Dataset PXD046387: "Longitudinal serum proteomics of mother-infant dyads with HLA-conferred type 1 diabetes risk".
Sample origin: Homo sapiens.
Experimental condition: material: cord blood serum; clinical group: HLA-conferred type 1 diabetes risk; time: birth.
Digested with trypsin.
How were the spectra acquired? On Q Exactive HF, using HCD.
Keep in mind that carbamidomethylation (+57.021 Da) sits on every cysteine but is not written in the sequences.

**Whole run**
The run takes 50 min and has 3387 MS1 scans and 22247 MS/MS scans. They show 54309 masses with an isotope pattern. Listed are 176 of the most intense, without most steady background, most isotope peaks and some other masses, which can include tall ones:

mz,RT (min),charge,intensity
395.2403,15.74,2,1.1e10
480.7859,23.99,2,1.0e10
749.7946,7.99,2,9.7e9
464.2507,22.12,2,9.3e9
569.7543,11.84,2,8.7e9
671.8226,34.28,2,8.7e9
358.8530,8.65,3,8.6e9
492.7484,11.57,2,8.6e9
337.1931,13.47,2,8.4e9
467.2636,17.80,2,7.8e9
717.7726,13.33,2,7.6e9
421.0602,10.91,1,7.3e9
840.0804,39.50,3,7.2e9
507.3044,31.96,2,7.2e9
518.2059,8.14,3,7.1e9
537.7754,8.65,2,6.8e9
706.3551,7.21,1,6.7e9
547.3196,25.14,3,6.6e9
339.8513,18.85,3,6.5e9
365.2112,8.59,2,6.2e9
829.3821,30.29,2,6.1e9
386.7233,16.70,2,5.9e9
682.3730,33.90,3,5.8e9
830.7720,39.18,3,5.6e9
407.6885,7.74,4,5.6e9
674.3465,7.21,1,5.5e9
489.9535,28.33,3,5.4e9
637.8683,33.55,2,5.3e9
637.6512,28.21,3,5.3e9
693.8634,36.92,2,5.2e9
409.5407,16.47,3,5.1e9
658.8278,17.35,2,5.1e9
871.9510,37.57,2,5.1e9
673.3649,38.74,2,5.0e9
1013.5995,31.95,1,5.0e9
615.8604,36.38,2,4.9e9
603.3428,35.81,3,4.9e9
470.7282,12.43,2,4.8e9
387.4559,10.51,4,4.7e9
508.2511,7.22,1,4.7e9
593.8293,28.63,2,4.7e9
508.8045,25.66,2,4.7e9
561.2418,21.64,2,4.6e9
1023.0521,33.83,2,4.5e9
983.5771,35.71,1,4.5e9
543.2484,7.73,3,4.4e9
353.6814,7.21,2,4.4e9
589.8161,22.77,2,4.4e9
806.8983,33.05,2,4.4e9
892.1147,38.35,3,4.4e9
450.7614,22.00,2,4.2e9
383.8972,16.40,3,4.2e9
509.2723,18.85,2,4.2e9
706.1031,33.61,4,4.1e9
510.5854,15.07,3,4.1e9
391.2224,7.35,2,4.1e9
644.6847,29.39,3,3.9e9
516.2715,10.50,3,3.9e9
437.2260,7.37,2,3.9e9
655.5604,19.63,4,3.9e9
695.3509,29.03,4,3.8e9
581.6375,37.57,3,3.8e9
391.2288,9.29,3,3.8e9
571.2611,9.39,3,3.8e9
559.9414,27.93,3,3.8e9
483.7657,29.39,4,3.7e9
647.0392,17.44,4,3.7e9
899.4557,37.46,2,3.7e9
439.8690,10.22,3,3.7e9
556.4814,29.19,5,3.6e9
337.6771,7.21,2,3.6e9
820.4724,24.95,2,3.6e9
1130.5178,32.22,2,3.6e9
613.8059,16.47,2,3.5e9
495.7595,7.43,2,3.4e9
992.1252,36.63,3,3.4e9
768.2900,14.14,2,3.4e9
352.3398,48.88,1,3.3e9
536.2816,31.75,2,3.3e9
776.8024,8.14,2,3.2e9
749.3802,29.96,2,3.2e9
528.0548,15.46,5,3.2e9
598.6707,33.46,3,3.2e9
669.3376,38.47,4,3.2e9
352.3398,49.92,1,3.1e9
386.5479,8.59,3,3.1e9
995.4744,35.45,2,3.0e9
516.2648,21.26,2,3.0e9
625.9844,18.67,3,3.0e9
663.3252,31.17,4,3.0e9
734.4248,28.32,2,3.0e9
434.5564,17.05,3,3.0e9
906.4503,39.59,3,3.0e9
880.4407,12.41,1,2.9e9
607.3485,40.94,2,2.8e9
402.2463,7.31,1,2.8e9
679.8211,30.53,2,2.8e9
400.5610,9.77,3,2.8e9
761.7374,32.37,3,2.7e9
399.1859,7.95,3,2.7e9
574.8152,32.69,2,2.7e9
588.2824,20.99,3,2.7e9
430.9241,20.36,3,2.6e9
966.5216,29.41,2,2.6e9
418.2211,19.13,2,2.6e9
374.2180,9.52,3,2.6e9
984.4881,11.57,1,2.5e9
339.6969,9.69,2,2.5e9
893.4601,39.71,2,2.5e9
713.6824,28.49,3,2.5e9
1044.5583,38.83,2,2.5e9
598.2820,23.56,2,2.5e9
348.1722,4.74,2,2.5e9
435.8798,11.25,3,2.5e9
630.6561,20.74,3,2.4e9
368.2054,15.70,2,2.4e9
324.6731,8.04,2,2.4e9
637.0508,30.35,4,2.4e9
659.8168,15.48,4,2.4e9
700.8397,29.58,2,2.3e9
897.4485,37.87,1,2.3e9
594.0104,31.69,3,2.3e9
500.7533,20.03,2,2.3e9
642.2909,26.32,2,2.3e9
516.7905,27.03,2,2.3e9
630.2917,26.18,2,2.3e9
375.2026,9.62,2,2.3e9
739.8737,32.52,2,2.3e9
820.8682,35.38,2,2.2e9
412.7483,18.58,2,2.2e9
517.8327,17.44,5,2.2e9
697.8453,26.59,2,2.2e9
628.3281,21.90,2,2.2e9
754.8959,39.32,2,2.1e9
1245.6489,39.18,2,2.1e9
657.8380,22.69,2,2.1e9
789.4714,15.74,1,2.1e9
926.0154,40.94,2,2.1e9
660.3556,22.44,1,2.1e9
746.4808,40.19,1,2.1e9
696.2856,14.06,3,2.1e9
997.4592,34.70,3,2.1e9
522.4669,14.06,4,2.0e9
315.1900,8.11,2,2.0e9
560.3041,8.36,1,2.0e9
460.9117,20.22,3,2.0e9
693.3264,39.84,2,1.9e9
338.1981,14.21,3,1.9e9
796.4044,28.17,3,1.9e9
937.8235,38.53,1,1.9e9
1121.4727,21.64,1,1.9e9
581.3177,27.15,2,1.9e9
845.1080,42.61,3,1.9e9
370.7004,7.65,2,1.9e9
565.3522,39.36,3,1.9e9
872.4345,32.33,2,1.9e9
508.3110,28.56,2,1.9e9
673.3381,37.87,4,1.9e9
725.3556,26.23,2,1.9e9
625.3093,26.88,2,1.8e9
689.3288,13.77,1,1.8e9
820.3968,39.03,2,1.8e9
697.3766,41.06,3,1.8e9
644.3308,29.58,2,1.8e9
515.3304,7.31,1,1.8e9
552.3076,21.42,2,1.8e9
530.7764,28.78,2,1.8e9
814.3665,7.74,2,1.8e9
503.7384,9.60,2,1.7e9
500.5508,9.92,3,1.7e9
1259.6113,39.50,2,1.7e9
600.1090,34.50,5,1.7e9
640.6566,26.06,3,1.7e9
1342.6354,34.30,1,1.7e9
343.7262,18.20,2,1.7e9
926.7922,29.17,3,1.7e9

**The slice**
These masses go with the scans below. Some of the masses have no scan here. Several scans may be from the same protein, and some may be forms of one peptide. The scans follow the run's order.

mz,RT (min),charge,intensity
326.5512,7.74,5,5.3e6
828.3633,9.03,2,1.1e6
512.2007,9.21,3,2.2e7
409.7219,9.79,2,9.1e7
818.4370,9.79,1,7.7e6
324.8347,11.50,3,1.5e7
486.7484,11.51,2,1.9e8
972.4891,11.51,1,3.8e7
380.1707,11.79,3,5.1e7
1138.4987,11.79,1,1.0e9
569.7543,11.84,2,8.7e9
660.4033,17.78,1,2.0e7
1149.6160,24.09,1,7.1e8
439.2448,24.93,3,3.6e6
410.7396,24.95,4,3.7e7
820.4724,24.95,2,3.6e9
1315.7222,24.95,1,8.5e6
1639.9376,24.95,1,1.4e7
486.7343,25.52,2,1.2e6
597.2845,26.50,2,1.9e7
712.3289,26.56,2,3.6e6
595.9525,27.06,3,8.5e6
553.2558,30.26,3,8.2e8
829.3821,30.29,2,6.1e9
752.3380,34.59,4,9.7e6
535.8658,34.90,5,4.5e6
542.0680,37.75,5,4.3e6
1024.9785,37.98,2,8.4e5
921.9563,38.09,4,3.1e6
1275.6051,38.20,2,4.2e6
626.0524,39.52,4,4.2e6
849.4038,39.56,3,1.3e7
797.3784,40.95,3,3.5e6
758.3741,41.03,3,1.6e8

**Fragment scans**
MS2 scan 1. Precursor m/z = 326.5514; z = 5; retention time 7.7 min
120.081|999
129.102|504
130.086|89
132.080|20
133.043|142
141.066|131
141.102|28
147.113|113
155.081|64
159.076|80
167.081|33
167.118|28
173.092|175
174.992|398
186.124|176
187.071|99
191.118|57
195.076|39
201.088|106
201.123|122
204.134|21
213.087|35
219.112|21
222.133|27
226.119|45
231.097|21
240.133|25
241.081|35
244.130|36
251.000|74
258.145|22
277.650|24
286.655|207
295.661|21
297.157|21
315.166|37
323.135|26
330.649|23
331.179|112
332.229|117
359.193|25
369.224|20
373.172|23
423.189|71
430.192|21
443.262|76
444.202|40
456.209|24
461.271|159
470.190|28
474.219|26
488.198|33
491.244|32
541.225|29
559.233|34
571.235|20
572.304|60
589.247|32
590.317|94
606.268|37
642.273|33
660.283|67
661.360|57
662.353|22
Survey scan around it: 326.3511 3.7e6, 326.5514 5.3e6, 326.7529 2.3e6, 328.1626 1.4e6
Labelled peaks:
mz,ion
120.081,immonium F
129.102,y1-H2O
130.086,y1-NH3
133.043,immonium C(cam)
147.113,y1
159.076,a2
173.092,internal-AE-CO
186.124,internal-GK
187.071,b2
191.118,internal-FA-CO
201.088,internal-AE
213.087,internal-ET-H2O
219.112,internal-FA
222.133,y4-H2O(2+)
231.097,internal-ET
240.133,internal-KE-H2O
244.130,internal-DK
258.145,internal-KE
286.655,y5-H2O(2+)
295.661,y5(2+)
297.157,internal-EGK-H2O
315.166,internal-EGK
330.649,b6(2+)
331.179,y6(2+)
332.229,y3
359.193,internal-KET
373.172,internal-DKE
430.192,b4
443.262,y4-H2O
461.271,y4
474.219,internal-DKET
488.198,internal-DDKE
541.225,b5-H2O
559.233,b5
572.304,y5-H2O
590.317,y5
642.273,b6-H2O
660.283,b6
Top hit: ADDKETCFAEEGKK selected as M+1 - 0.99

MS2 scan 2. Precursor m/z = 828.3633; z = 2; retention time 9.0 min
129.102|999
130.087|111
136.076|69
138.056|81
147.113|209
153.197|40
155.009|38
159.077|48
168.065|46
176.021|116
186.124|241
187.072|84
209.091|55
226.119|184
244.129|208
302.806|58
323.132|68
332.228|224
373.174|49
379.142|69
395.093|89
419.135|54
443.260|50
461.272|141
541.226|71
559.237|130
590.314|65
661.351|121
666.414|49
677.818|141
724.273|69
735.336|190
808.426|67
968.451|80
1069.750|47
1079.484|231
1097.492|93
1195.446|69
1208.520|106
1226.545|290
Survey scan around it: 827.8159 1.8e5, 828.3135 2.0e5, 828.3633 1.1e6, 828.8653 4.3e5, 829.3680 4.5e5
Labelled peaks:
mz,ion
129.102,y1-H2O
130.087,y1-NH3
147.113,y1
159.077,a2
186.124,internal-GK
187.072,b2
244.129,internal-DK
332.228,y3
373.174,internal-DKE
379.142,internal-CFA
443.260,y4-H2O
461.272,y4
541.226,b5-H2O
559.237,b5
590.314,y5
661.351,y6
677.818,y11(2+)
735.336,y12(2+)
808.426,y7
968.451,y8
1079.484,y9-H2O
1097.492,y9
1195.446,b10
1208.520,y10-H2O
1226.545,y10
Top hit: ADDKET(fo)CFAEEGKK - 0.90

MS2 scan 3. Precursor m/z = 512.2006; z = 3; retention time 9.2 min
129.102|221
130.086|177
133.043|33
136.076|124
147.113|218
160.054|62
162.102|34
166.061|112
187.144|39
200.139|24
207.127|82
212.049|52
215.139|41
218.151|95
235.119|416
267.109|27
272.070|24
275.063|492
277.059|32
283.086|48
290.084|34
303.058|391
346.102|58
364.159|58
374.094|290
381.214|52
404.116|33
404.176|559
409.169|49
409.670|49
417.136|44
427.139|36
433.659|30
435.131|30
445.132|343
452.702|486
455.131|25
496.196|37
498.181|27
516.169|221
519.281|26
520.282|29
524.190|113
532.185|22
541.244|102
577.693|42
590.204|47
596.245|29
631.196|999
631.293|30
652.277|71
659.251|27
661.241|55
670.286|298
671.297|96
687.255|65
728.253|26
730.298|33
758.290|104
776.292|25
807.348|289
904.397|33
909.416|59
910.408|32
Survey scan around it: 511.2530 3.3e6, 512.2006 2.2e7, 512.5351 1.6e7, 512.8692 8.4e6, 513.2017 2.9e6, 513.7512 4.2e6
Labelled peaks: none made
Top hit: no confident match

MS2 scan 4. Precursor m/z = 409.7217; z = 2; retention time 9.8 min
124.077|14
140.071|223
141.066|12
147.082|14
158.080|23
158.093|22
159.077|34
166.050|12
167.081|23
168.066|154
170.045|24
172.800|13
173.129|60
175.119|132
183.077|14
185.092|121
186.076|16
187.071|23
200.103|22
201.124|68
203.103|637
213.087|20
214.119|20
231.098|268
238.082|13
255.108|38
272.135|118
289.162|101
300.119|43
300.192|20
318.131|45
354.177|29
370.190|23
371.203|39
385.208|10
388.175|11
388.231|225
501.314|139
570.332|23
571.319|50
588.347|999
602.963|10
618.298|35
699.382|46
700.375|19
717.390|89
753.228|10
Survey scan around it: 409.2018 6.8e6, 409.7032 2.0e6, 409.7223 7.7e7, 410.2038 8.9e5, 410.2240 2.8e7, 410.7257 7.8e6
Labelled peaks:
mz,ion
158.093,y1-NH3
173.129,internal-SL-CO
175.119,y1
201.124,internal-SL
203.103,a2
213.087,b2-H2O
214.119,internal-VN
231.098,b2
272.135,y2-NH3
289.162,y2
300.119,b3-H2O
300.192,internal-SLV
318.131,b3
371.203,y3-NH3
388.231,y3
501.314,y4
570.332,y5-H2O
571.319,y5-NH3
588.347,y5
699.382,y6-H2O
717.390,y6
Top hit: TESLVNR - 0.99

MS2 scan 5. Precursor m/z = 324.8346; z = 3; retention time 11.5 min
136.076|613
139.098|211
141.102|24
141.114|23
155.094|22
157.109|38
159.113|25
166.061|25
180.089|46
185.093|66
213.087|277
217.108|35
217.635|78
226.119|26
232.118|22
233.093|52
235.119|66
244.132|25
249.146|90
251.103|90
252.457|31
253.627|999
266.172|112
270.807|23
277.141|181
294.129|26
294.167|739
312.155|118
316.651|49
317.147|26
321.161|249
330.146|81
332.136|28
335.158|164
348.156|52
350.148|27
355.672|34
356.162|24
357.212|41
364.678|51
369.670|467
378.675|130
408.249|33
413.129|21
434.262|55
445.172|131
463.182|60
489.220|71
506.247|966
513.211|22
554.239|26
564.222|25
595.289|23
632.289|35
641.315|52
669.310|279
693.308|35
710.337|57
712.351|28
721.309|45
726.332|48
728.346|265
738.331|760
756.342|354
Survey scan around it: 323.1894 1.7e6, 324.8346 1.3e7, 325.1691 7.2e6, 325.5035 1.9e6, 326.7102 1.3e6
Labelled peaks:
mz,ion
136.076,immonium Y
185.093,internal-PD-CO
213.087,internal-PD
233.093,internal-YS-H2O
235.119,internal-HP
251.103,internal-YS
253.627,b4(2+)
266.172,a2
277.141,b2-NH3
294.167,b2
335.158,b5(2+)
350.148,internal-HPD
369.670,b6-H2O(2+)
378.675,b6(2+)
463.182,internal-PDYS
489.220,b4-NH3
506.247,b4
513.211,internal-HPDY
641.315,a5
669.310,b5
728.346,a6
738.331,b6-H2O
756.342,b6
Top hit: RHPDYSVV - 0.85

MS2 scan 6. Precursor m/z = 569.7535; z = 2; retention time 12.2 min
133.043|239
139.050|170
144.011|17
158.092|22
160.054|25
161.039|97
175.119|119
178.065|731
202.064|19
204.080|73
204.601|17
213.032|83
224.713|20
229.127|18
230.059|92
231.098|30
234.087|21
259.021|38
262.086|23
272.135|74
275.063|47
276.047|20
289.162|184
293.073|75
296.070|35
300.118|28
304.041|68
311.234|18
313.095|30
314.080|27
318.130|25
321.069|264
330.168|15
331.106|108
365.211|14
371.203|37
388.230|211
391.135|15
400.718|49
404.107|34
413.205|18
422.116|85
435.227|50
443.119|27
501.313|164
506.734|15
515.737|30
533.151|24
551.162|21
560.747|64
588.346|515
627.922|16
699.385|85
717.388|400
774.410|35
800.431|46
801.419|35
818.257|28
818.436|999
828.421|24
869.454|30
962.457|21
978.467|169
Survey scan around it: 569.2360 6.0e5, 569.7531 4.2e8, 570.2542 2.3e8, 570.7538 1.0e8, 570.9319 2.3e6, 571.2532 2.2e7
Relative to scan 4, the neutral mass is about 320.06 Da heavier. Shared peaks include that scan's y1, y2, y3, y4, y5 and y6. Moved by the same mass: scan 4's b2 to 551.162 (b4 here).
Labelled peaks:
mz,ion
133.043,a1
158.092,y1-NH3
175.119,y1
231.098,internal-TE
262.086,internal-CT
272.135,y2-NH3
289.162,y2
293.073,a2
300.118,internal-TES-H2O
318.130,internal-TES
321.069,b2
330.168,internal-ESL
371.203,y3-NH3
388.230,y3
400.718,y7-H2O(2+)
404.107,b3-H2O
422.116,b3
501.313,y4
533.151,b4-H2O
551.162,b4
560.747,p-H2O(2+)
588.346,y5
699.385,y6-H2O
717.388,y6
800.431,y7-H2O
818.436,y7
978.467,y8
Top hit: CCTESLVNR - 0.99

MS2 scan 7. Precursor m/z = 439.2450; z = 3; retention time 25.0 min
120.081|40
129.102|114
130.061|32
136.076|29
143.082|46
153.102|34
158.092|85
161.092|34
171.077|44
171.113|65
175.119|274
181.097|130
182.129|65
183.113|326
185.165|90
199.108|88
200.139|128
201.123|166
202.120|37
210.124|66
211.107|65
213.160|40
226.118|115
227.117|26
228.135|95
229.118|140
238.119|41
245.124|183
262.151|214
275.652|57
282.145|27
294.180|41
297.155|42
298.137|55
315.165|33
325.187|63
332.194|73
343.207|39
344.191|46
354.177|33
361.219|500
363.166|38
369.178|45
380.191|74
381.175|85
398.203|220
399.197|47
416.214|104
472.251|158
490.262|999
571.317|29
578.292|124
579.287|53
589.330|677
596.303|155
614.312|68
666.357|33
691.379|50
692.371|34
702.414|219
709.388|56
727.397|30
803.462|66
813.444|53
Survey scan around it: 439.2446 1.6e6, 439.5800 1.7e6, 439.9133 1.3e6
Labelled peaks:
mz,ion
158.092,y1-NH3
171.113,internal-TP-CO
175.119,y1
181.097,internal-TP-H2O
185.165,internal-LV-CO
199.108,internal-TP
200.139,a2
201.123,internal-VE-CO
210.124,b2-H2O
211.107,b2-NH3
213.160,internal-LV
228.135,b2
229.118,internal-VE
245.124,y2-NH3
262.151,y2
297.155,b3-H2O
298.137,b3-NH3
315.165,b3
343.207,y3-H2O
344.191,y3-NH3
361.219,y3
398.203,b4-H2O
416.214,b4
472.251,y4-H2O
490.262,y4
571.317,y5-H2O
589.330,y5
596.303,b6-H2O
614.312,b6
702.414,y6
709.388,b7-H2O
727.397,b7
803.462,y7
Top hit: QVSTPTLVEVSR - 0.99

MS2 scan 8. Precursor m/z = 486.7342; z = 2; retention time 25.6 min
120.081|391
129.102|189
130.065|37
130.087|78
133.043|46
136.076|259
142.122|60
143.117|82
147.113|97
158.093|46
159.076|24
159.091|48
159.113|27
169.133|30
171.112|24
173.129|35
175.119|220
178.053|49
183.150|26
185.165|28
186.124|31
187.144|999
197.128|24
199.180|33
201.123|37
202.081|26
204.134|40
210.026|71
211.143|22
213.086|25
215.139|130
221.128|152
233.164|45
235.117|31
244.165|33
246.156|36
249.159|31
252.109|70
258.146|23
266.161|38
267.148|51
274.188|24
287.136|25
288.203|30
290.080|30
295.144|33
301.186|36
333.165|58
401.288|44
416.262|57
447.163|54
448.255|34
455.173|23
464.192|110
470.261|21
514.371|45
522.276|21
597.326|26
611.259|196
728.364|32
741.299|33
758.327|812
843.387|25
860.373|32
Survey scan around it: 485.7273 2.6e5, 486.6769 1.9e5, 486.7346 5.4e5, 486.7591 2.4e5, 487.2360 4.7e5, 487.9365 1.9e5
Labelled peaks:
mz,ion
120.081,immonium F
133.043,immonium C(cam)
158.093,y1-NH3
175.119,y1
187.144,a2
197.128,b2-H2O
215.139,b2
267.148,internal-FF-CO
287.136,y2-NH3
290.080,internal-CE
295.144,internal-FF
447.163,y3-NH3
455.173,internal-FFC
464.192,y3
611.259,y4
741.299,y5-NH3
758.327,y5
Top hit: TIFFCER - 0.95

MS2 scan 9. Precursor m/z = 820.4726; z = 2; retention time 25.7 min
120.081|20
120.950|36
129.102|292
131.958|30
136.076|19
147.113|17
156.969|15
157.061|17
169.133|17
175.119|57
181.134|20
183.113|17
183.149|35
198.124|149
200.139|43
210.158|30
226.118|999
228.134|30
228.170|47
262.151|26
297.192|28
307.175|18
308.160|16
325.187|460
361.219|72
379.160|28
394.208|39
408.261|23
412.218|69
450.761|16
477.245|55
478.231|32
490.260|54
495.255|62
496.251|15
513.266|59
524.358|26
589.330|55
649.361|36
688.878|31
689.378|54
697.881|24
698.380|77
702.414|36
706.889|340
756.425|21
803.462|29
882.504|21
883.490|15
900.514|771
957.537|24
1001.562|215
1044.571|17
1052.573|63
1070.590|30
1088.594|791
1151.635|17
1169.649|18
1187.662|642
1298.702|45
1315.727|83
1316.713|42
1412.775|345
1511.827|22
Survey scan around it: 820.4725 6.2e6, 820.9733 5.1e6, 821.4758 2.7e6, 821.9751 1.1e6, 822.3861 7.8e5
Relative to scan 7, the neutral mass is about 324.22 Da heavier. The two peak together, so the shorter may have broken off the longer in the ion source. Shared peaks include scan 7's y1, y2, y3, y4, y5, y6 and y7.
Labelled peaks:
mz,ion
175.119,y1
198.124,internal-PQ-CO
200.139,internal-QV-CO
210.158,b2-H2O
226.118,internal-PQ
228.134,internal-QV
228.170,b2
262.151,y2
325.187,internal-VPQ
361.219,y3
412.218,internal-PQVS
450.761,y8(2+)
490.260,y4
513.266,internal-PQVST
589.330,y5
649.361,y12-H2O(2+)
697.881,y13-H2O(2+)
698.380,y13-NH3(2+)
702.414,y6
706.889,y13(2+)
756.425,y14(2+)
803.462,y7
882.504,y8-H2O
883.490,y8-NH3
900.514,y8
1001.562,y9
1070.590,y10-H2O
1088.594,y10
1169.649,y11-H2O
1187.662,y11
1298.702,y12-NH3
1315.727,y12
1412.775,y13
Top hit: KVPQVSTPTLVEVSR - 0.99

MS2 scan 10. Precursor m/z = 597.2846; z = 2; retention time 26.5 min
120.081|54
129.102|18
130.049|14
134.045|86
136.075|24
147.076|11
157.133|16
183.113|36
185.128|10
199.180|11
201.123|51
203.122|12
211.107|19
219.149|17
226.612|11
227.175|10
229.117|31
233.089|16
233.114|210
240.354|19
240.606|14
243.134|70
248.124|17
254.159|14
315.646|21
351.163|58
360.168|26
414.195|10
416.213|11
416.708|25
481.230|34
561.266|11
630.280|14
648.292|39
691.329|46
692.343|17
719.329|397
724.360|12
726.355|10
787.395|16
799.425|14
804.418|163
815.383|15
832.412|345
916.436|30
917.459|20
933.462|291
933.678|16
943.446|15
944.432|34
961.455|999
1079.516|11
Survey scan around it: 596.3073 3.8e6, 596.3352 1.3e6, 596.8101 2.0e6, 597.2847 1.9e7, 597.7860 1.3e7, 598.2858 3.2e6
Labelled peaks:
mz,ion
120.081,immonium F
134.045,y1
157.133,internal-AL-CO
185.128,internal-AL
201.123,internal-EV-CO
211.107,internal-EV-H2O
229.117,internal-EV
233.114,y2
243.134,internal-LE
254.159,b2
315.646,b5-H2O(2+)
351.163,b6-H2O(2+)
360.168,b6(2+)
414.195,b3
416.708,b7(2+)
481.230,b8(2+)
561.266,b4
630.280,b5-H2O
648.292,b5
691.329,a6
719.329,b6
804.418,a7
815.383,b7-NH3
832.412,b7
933.462,a8
943.446,b8-H2O
944.432,b8-NH3
961.455,b8
Top hit: RPCFSALEVD - 0.99

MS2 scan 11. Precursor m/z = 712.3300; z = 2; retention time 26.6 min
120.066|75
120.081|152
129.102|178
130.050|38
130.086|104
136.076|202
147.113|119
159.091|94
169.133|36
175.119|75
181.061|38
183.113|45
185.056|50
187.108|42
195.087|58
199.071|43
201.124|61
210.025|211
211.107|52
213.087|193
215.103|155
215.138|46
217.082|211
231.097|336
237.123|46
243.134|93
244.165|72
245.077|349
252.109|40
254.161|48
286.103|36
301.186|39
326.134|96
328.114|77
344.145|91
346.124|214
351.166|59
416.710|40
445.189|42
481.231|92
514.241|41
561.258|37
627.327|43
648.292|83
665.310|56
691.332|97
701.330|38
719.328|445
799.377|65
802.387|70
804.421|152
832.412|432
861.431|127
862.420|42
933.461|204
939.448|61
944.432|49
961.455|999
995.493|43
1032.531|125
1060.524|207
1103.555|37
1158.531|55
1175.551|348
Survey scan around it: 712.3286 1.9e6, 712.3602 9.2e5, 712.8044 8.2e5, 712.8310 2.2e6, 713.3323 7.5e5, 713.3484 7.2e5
Compared with scan 10, this peptide measures about 230.09 Da heavier. Shared peaks include scan 10's b2, b4, b5, b6, b7, b7(2+), b8 and b8(2+).
Labelled peaks:
mz,ion
120.066,y1
120.081,immonium F
187.108,internal-VD-CO
215.103,internal-VD
215.138,internal-LE-CO
217.082,internal-DE-CO
231.097,y2-H2O
243.134,internal-LE
245.077,internal-DE
254.161,b2
326.134,internal-EVD-H2O
344.145,internal-EVD
346.124,y3-H2O
351.166,b6-H2O(2+)
416.710,b7(2+)
445.189,y4-H2O
481.231,b8(2+)
561.258,b4
648.292,b5
691.332,a6
719.328,b6
804.421,a7
832.412,b7
933.461,a8
944.432,b8-NH3
961.455,b8
1032.531,a9
1060.524,b9
1158.531,b10-NH3
1175.551,b10
Top hit: RPCFSALEVDET - 0.99

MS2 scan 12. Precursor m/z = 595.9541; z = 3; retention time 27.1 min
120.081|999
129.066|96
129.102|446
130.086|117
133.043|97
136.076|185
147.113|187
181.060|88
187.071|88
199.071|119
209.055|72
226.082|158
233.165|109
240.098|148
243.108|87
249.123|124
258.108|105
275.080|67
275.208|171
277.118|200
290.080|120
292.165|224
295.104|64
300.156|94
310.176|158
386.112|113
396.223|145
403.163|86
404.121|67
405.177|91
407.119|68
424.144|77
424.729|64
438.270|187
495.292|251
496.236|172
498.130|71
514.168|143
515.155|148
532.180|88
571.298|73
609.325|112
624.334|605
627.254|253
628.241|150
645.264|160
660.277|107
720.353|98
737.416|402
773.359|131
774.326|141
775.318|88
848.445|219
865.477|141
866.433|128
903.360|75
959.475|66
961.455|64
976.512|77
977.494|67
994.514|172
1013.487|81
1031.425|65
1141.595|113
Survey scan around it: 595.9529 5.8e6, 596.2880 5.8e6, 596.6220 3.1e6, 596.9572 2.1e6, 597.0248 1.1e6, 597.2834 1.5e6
Labelled peaks: none made
Top hit: no confident match

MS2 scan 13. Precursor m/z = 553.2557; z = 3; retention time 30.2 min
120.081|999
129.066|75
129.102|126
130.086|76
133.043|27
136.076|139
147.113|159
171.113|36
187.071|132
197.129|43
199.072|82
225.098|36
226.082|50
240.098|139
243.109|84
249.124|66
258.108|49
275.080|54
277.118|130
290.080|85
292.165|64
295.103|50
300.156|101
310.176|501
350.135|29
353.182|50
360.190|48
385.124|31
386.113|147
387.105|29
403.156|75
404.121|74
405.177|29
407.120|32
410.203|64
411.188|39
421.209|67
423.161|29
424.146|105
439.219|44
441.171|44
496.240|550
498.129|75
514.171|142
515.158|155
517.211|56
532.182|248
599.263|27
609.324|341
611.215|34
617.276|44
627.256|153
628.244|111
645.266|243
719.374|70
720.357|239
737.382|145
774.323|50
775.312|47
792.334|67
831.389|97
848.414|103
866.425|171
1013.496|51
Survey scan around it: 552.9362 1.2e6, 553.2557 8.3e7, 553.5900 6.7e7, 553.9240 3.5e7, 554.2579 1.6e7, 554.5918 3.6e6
Labelled peaks:
mz,ion
120.081,immonium F
129.102,y1-H2O
130.086,y1-NH3
133.043,immonium C(cam)
136.076,immonium Y
147.113,y1
171.113,internal-LG
187.071,internal-GE
225.098,b2-H2O
226.082,b2-NH3
240.098,internal-EQ-H2O
243.109,b2
249.124,internal-FE-CO
258.108,internal-EQ
275.080,internal-NC
277.118,internal-FE
290.080,internal-CE
292.165,y2-H2O
300.156,internal-LGE
310.176,y2
350.135,internal-GEY
360.190,y6-H2O(2+)
386.113,b3-NH3
404.121,internal-NCE
405.177,internal-FEQ
421.209,y3-H2O
439.219,y3
496.240,y4
514.171,b4-H2O
515.158,b4-NH3
517.211,internal-NCEL
532.182,b4
609.324,y5
627.256,b5-H2O
628.244,b5-NH3
645.266,b5
719.374,y6-H2O
720.357,y6-NH3
737.382,y6
774.323,b6-H2O
775.312,b6-NH3
792.334,b6
848.414,y7-H2O
866.425,y7
1013.496,y8
Top hit: QNCELFEQLGEYK - 0.99

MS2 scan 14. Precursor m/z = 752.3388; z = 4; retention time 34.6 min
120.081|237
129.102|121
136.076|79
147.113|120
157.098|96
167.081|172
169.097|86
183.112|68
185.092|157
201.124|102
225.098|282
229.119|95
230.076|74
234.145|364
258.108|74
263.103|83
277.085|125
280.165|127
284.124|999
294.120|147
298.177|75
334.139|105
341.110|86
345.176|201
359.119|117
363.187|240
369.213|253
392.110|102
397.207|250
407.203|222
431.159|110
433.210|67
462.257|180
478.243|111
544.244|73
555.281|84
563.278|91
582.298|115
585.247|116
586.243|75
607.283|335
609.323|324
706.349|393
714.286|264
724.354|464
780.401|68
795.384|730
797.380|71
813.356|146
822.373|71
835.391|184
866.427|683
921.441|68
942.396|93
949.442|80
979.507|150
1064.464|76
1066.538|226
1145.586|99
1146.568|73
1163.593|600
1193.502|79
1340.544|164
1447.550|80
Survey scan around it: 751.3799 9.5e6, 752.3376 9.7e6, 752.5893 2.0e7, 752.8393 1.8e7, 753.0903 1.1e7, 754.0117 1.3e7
Labelled peaks:
mz,ion
120.081,immonium F
129.102,y1-H2O
147.113,y1
157.098,internal-PS-CO
167.081,internal-PS-H2O
169.097,internal-PA
183.112,internal-SL-H2O
185.092,internal-PS
201.124,internal-SL
229.119,internal-EV
230.076,internal-ND
234.145,y2
258.108,internal-AAD
263.103,internal-DF
277.085,internal-EM(ox)
280.165,internal-LPS-H2O
284.124,b5-H2O(2+)
298.177,internal-LPS
334.139,internal-ADF
341.110,internal-END-H2O
345.176,y3-H2O
359.119,internal-END
363.187,y3
369.213,internal-PSLA
392.110,internal-DEM(ox)
397.207,internal-PADL
431.159,internal-M(ox)PAD
433.210,internal-ADFV
462.257,y4
555.281,internal-PSLAAD
582.298,y11(2+)
585.247,b5
586.243,b10(2+)
609.323,y5
706.349,y6-H2O
714.286,b6
724.354,y6
780.401,y15(2+)
795.384,y7
813.356,b7
866.427,y8
942.396,b8
979.507,y9
1066.538,y10
1145.586,y11-H2O
1146.568,y11-NH3
1163.593,y11
1447.550,b12
Top hit: SH(ox)CIAEVENDEM(ox)PADLPSLAADFVESK - 0.30

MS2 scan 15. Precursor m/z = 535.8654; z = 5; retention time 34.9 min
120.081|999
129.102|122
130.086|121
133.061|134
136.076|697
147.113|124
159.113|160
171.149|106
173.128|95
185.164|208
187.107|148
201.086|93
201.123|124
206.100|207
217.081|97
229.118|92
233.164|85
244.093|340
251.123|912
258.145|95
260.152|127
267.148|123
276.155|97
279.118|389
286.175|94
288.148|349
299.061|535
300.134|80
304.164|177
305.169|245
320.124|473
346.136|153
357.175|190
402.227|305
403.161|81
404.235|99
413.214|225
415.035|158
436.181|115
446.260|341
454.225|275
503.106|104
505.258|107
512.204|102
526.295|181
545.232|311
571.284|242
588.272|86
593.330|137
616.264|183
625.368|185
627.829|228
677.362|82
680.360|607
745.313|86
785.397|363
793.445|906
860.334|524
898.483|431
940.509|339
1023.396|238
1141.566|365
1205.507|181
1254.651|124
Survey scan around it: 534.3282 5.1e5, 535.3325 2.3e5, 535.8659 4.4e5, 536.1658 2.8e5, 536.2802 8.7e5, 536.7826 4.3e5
Labelled peaks:
mz,ion
129.102,y1-H2O
130.086,y1-NH3
136.076,immonium Y
147.113,y1
258.145,y2-H2O
260.152,a2
276.155,y2
286.175,internal-SVV
288.148,b2
357.175,internal-LN(deam)Q
413.214,y3
505.258,y8-NH3(2+)
512.204,b8(2+)
526.295,y4
545.232,b4
571.284,y9(2+)
588.272,a5
616.264,b5
625.368,y5
627.829,y10(2+)
677.362,y11(2+)
745.313,b6
785.397,y6
860.334,b7
898.483,y7
1023.396,b8
1141.566,y9
1205.507,b10-H2O
1254.651,y10
Top hit: RMPCAEDYLSVVLN(deam)QLCVLHEK - 0.75 / RMPCAEDYLSVVLNQ(deam)LCVLHEK - 0.25
Positional isomers that this scan does not fully resolve.

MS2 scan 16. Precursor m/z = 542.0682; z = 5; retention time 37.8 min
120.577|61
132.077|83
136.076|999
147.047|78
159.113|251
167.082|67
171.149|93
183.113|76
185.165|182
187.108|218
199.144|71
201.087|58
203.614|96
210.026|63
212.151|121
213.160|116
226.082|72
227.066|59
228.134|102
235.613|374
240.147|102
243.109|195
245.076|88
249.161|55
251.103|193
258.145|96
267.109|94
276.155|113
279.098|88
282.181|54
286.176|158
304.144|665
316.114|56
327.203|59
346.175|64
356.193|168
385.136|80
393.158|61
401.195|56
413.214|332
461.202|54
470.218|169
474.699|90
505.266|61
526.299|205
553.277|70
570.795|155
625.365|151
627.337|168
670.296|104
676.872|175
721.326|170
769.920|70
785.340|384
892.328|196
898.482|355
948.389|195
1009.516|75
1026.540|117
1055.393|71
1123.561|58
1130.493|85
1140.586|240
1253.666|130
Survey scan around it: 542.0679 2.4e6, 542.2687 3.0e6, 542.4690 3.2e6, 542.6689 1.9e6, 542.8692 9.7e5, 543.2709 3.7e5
Labelled peaks:
mz,ion
136.076,immonium Y
159.113,internal-SV-CO
171.149,internal-VV-CO
185.165,internal-VL-CO
187.108,internal-SV
199.144,internal-VV
201.087,internal-AE
213.160,internal-VL
227.066,internal-ED-H2O
228.134,internal-LN
240.147,b2-CH4SO
243.109,internal-NQ
245.076,internal-ED
251.103,internal-DY-CO
258.145,y2-H2O
267.109,internal-HE
276.155,y2
279.098,internal-DY
286.176,internal-SVV
304.144,b2
316.114,internal-AED
327.203,internal-VLN
356.193,internal-LNQ
413.214,y3
526.299,y4
570.795,y9(2+)
625.365,y5
627.337,y10(2+)
676.872,y11(2+)
769.920,y13(2+)
892.328,b7
898.482,y7
1009.516,y8-NH3
1026.540,y8
1055.393,b8
1123.561,y9-NH3
1140.586,y9
1253.666,y10
Top hit: RM(ox)P(ox)CAEDYLSVVLNQLCVLHEK - 0.65

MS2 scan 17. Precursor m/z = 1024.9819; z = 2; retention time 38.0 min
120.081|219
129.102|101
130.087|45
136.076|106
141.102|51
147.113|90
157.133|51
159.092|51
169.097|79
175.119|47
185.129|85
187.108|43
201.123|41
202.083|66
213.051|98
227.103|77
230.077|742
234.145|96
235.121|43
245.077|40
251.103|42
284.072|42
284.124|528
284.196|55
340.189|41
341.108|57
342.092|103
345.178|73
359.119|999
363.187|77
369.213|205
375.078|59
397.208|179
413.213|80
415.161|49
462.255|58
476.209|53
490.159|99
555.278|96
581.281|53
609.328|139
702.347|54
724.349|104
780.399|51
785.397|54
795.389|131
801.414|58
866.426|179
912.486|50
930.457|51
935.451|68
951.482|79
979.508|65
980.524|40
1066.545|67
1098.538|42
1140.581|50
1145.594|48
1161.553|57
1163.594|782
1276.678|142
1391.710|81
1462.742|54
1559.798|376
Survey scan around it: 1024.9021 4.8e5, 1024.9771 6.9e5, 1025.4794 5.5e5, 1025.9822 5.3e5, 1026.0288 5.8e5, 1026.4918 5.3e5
Labelled peaks:
mz,ion
120.081,immonium F
129.102,y1-H2O
130.087,y1-NH3
141.102,internal-PA-CO
147.113,y1
157.133,internal-LA-CO
169.097,internal-PA
185.129,internal-LA
201.123,internal-SL
202.083,a2
213.051,b2-NH3
230.077,b2
234.145,y2
245.077,internal-DE
284.124,internal-PAD
341.108,b3-H2O
342.092,b3-NH3
345.178,y3-H2O
359.119,b3
363.187,y3
369.213,internal-PSLA
397.208,internal-PADL
415.161,internal-MPAD
462.255,y4
490.159,b4
555.278,internal-PSLAAD
609.328,y5
724.349,y6
780.399,y15(2+)
795.389,y7
866.426,y8
979.508,y9
1066.545,y10
1145.594,y11-H2O
1163.594,y11
1276.678,y12
1391.710,y13
1462.742,y14
1559.798,y15
Top hit: NDEMPADLPSLAADFVESK - 0.99

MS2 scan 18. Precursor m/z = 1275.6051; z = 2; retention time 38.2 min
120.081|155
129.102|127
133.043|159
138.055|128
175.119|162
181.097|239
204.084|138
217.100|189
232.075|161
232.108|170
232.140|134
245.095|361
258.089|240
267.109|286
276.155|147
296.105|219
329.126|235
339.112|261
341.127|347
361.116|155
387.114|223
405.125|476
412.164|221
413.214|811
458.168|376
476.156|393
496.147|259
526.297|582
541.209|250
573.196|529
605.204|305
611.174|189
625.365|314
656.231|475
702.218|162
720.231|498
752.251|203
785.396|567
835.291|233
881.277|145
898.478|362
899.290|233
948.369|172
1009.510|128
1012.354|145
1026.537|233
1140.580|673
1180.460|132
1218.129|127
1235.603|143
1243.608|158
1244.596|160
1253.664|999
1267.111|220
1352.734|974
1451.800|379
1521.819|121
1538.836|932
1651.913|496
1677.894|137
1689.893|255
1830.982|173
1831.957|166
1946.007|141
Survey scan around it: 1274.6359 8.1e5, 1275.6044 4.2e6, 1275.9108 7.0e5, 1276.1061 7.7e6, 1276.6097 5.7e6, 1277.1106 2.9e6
Labelled peaks:
mz,ion
129.102,y1-H2O
133.043,immonium C(cam)
232.075,internal-CA
258.089,internal-PC
267.109,internal-HE
276.155,y2
329.126,internal-PCA
361.116,internal-CAE
413.214,y3
458.168,internal-PCAE
526.297,y4
573.196,internal-PCAED
625.365,y5
785.396,y6
881.277,b7-H2O
898.478,y7
899.290,b7
1009.510,y8-NH3
1026.537,y8
1140.580,y9
1180.460,b10-H2O
1253.664,y10
1352.734,y11
1451.800,y12
1521.819,y13-NH3
1538.836,y13
1651.913,y14
Top hit: M(diox)PCAEDYLSVVLNQLCVLHEK - 0.85

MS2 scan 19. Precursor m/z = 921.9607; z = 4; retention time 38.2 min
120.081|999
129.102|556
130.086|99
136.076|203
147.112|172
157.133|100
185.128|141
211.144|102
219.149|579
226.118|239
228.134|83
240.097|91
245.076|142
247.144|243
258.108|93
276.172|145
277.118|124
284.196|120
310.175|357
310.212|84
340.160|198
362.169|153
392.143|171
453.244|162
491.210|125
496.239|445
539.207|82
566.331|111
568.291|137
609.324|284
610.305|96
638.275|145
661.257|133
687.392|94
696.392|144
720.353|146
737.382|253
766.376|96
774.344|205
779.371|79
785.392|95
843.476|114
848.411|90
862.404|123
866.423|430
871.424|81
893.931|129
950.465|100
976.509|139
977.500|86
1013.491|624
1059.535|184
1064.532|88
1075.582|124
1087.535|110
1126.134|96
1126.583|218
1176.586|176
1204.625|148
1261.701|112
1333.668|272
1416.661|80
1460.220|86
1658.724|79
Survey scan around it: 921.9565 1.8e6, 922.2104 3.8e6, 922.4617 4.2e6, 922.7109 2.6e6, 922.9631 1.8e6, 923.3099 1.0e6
Compared with scan 13, the neutral mass is about 2027.07 Da heavier. The peaks in common include that scan's y1, y2, y4, y5, y6, y7 and y8.
Labelled peaks:
mz,ion
120.081,immonium F
129.102,y1-H2O
130.086,y1-NH3
136.076,immonium Y
147.112,y1
211.144,internal-PL
219.149,a2
226.118,internal-PQ
228.134,internal-NL
240.097,internal-EQ-H2O
245.076,internal-DE
247.144,b2
258.108,internal-EQ
276.172,internal-FK
277.118,internal-EF
310.175,y2
310.212,internal-PLV
340.160,internal-PQN
362.169,b3
392.143,internal-FDE
453.244,internal-PQNL
491.210,b4
496.239,y4
566.331,internal-PQNLI
609.324,y5
638.275,b5
720.353,y6-NH3
737.382,y6
766.376,b6
848.411,y7-H2O
866.423,y7
950.465,y15(2+)
976.509,b8
1013.491,y8
1075.582,b9
1126.583,y9
1176.586,y19(2+)
1204.625,b10
1333.668,b11
1460.220,y24(2+)
1658.724,y13
Top hit: VFDEFKPLVEEPQNLIKQN(deam)CELFEQLGEYK - 0.70 / VFDEFKPLVEEPQNLIKQ(deam)NCELFEQLGEYK - 0.25
Positional isomers that this scan does not fully resolve.

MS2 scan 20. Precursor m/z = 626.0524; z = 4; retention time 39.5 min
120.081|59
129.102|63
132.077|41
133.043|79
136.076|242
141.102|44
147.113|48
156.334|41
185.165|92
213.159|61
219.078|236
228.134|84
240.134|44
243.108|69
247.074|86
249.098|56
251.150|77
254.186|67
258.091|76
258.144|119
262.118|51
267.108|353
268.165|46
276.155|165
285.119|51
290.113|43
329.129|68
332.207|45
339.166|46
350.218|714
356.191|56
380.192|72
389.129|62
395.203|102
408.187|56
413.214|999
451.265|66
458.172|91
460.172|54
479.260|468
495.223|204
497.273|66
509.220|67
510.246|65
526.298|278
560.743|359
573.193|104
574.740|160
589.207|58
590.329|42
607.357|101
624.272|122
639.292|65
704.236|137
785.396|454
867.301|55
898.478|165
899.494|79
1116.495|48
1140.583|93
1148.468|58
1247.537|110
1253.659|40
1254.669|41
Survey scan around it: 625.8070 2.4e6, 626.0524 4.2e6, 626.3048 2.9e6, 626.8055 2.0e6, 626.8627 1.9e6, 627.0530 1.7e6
Labelled peaks: none made
Top hit: unidentified

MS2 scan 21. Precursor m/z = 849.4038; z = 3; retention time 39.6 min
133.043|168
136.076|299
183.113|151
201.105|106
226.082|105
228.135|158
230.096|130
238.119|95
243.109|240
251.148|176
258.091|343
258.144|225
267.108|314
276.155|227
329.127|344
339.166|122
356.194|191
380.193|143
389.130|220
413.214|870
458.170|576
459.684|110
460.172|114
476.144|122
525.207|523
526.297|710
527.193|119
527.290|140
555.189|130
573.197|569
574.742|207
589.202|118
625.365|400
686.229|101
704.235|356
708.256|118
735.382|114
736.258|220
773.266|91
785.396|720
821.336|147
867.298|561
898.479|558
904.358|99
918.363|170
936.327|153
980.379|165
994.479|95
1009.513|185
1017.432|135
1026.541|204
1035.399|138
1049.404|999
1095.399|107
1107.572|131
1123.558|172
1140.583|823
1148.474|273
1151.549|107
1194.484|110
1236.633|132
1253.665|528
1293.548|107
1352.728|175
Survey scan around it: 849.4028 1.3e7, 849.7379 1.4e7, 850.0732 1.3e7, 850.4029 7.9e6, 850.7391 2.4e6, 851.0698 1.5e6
Relative to scan 18, the neutral mass is about 4.01 Da lighter. Shared peaks include scan 18's y4, y5, y6, y7, y8, y9, y10 and y11.
Labelled peaks:
mz,ion
133.043,immonium C(cam)
136.076,immonium Y
201.105,a2
228.135,internal-LN
230.096,internal-PC-CO
243.109,internal-NQ
251.148,internal-LH
258.091,internal-PC
258.144,y2-H2O
267.108,internal-HE
276.155,y2
329.127,internal-PCA
356.194,internal-LNQ
380.193,internal-LHE
389.130,b3
413.214,y3
458.170,internal-PCAE
460.172,b4
476.144,internal-CAED
526.297,y4
573.197,internal-PCAED
625.365,y5
686.229,b6-H2O
704.235,b6
736.258,internal-PCAEDY
785.396,y6
867.298,b7
898.479,y7
980.379,b8
1009.513,y8-NH3
1026.541,y8
1095.399,b9
1123.558,y9-NH3
1140.583,y9
1194.484,b10
1236.633,y10-NH3
1253.665,y10
1293.548,b11
1352.728,y11
Top hit: MPCAEDYLS(fo)VVLNQLCVLHEK - 0.80

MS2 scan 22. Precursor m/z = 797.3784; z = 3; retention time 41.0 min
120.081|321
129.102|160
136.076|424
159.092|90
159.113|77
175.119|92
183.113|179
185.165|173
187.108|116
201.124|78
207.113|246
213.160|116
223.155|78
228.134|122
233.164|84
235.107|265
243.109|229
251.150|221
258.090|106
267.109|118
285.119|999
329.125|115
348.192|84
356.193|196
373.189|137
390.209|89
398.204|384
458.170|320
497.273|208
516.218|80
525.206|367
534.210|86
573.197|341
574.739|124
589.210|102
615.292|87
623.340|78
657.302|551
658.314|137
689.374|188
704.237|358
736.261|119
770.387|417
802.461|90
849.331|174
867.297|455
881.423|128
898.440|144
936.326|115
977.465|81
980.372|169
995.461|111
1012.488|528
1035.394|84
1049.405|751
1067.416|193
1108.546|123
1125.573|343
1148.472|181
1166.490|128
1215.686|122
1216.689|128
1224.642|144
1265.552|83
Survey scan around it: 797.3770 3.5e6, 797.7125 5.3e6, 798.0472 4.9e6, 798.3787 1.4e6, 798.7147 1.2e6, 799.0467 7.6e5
Labelled peaks:
mz,ion
136.076,immonium Y
159.113,internal-SV-CO
183.113,internal-LS-H2O
185.165,internal-VL-CO
187.108,internal-SV
201.124,internal-LS
213.160,internal-VL
223.155,internal-LH-CO
228.134,internal-LN
243.109,internal-NQ
251.150,internal-LH
258.090,internal-PC
267.109,y2-H2O
285.119,y2
329.125,internal-PCA
356.193,internal-LNQ
373.189,internal-LCV
398.204,y3
458.170,internal-PCAE
497.273,y4
573.197,internal-PCAED
589.210,b5
657.302,y5
704.237,b6
736.261,internal-PCAEDY
770.387,y6
867.297,b7
881.423,y7-NH3
898.440,y7
995.461,y8-NH3
1012.488,y8
1049.405,b9-H2O
1067.416,b9
1108.546,y9-NH3
1125.573,y9
1148.472,b10-H2O
1166.490,b10
1224.642,y10
1265.552,b11
Top hit: MPCAEDYLSVVLNQLCVLHE - 0.99

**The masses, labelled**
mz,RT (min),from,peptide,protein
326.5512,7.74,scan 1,ADDKETCFAEEGKK selected as M+1,ALB
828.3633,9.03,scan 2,ADDKET(fo)CFAEEGKK,ALB
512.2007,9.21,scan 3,unassigned,-
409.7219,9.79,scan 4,TESLVNR,ALB
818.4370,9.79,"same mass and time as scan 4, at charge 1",TESLVNR,ALB
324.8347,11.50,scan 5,RHPDYSVV,ALB
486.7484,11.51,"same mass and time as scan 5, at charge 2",RHPDYSVV,ALB
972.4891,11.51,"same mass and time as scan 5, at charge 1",RHPDYSVV,ALB
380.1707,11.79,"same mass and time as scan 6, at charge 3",CCTESLVNR,ALB
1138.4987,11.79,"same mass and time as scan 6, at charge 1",CCTESLVNR,ALB
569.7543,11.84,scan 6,CCTESLVNR,ALB
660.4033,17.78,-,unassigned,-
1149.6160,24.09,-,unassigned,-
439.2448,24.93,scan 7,QVSTPTLVEVSR,ALB
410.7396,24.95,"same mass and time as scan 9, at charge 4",KVPQVSTPTLVEVSR,ALB
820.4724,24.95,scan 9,KVPQVSTPTLVEVSR,ALB
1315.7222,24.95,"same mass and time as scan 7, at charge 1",QVSTPTLVEVSR,ALB
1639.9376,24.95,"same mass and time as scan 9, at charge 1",KVPQVSTPTLVEVSR,ALB
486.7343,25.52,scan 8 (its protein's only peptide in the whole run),TIFFCER,CDH1 (rests on one peptide)
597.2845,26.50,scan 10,RPCFSALEVD,ALB
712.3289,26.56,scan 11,RPCFSALEVDET,ALB
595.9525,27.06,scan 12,unassigned,-
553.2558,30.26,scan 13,QNCELFEQLGEYK,ALB
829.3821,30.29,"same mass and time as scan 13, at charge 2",QNCELFEQLGEYK,ALB
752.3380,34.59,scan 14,SH(ox)CIAEVENDEM(ox)PADLPSLAADFVESK (only a guess),"ALB, if the peptide is right"
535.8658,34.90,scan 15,RMPCAEDYLSVVLN(deam)QLCVLHEK (site uncertain),ALB
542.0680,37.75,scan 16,RM(ox)P(ox)CAEDYLSVVLNQLCVLHEK (uncertain),"ALB, if the peptide is right"
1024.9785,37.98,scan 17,NDEMPADLPSLAADFVESK,ALB
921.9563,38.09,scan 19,VFDEFKPLVEEPQNLIKQN(deam)CELFEQLGEYK (site uncertain),ALB
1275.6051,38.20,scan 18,M(diox)PCAEDYLSVVLNQLCVLHEK,ALB
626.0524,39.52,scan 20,unassigned,-
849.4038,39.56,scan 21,MPCAEDYLS(fo)VVLNQLCVLHEK (uncertain),"ALB, if the peptide is right"
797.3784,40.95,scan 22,MPCAEDYLSVVLNQLCVLHE,ALB
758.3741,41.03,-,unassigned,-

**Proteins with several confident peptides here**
- Scans 1, 2, 4, 5, 6, 7, 9, 10, 11, 13, 15, 17, 18, 19 and 22: 14 peptides of Albumin (ALB, P02768). These scans cover residues 319-337, 361-368, 397-426, 438-452, 469-490, 500-520 and 585-598 of its 609 residues. Scans 14, 16 and 21 may belong here too.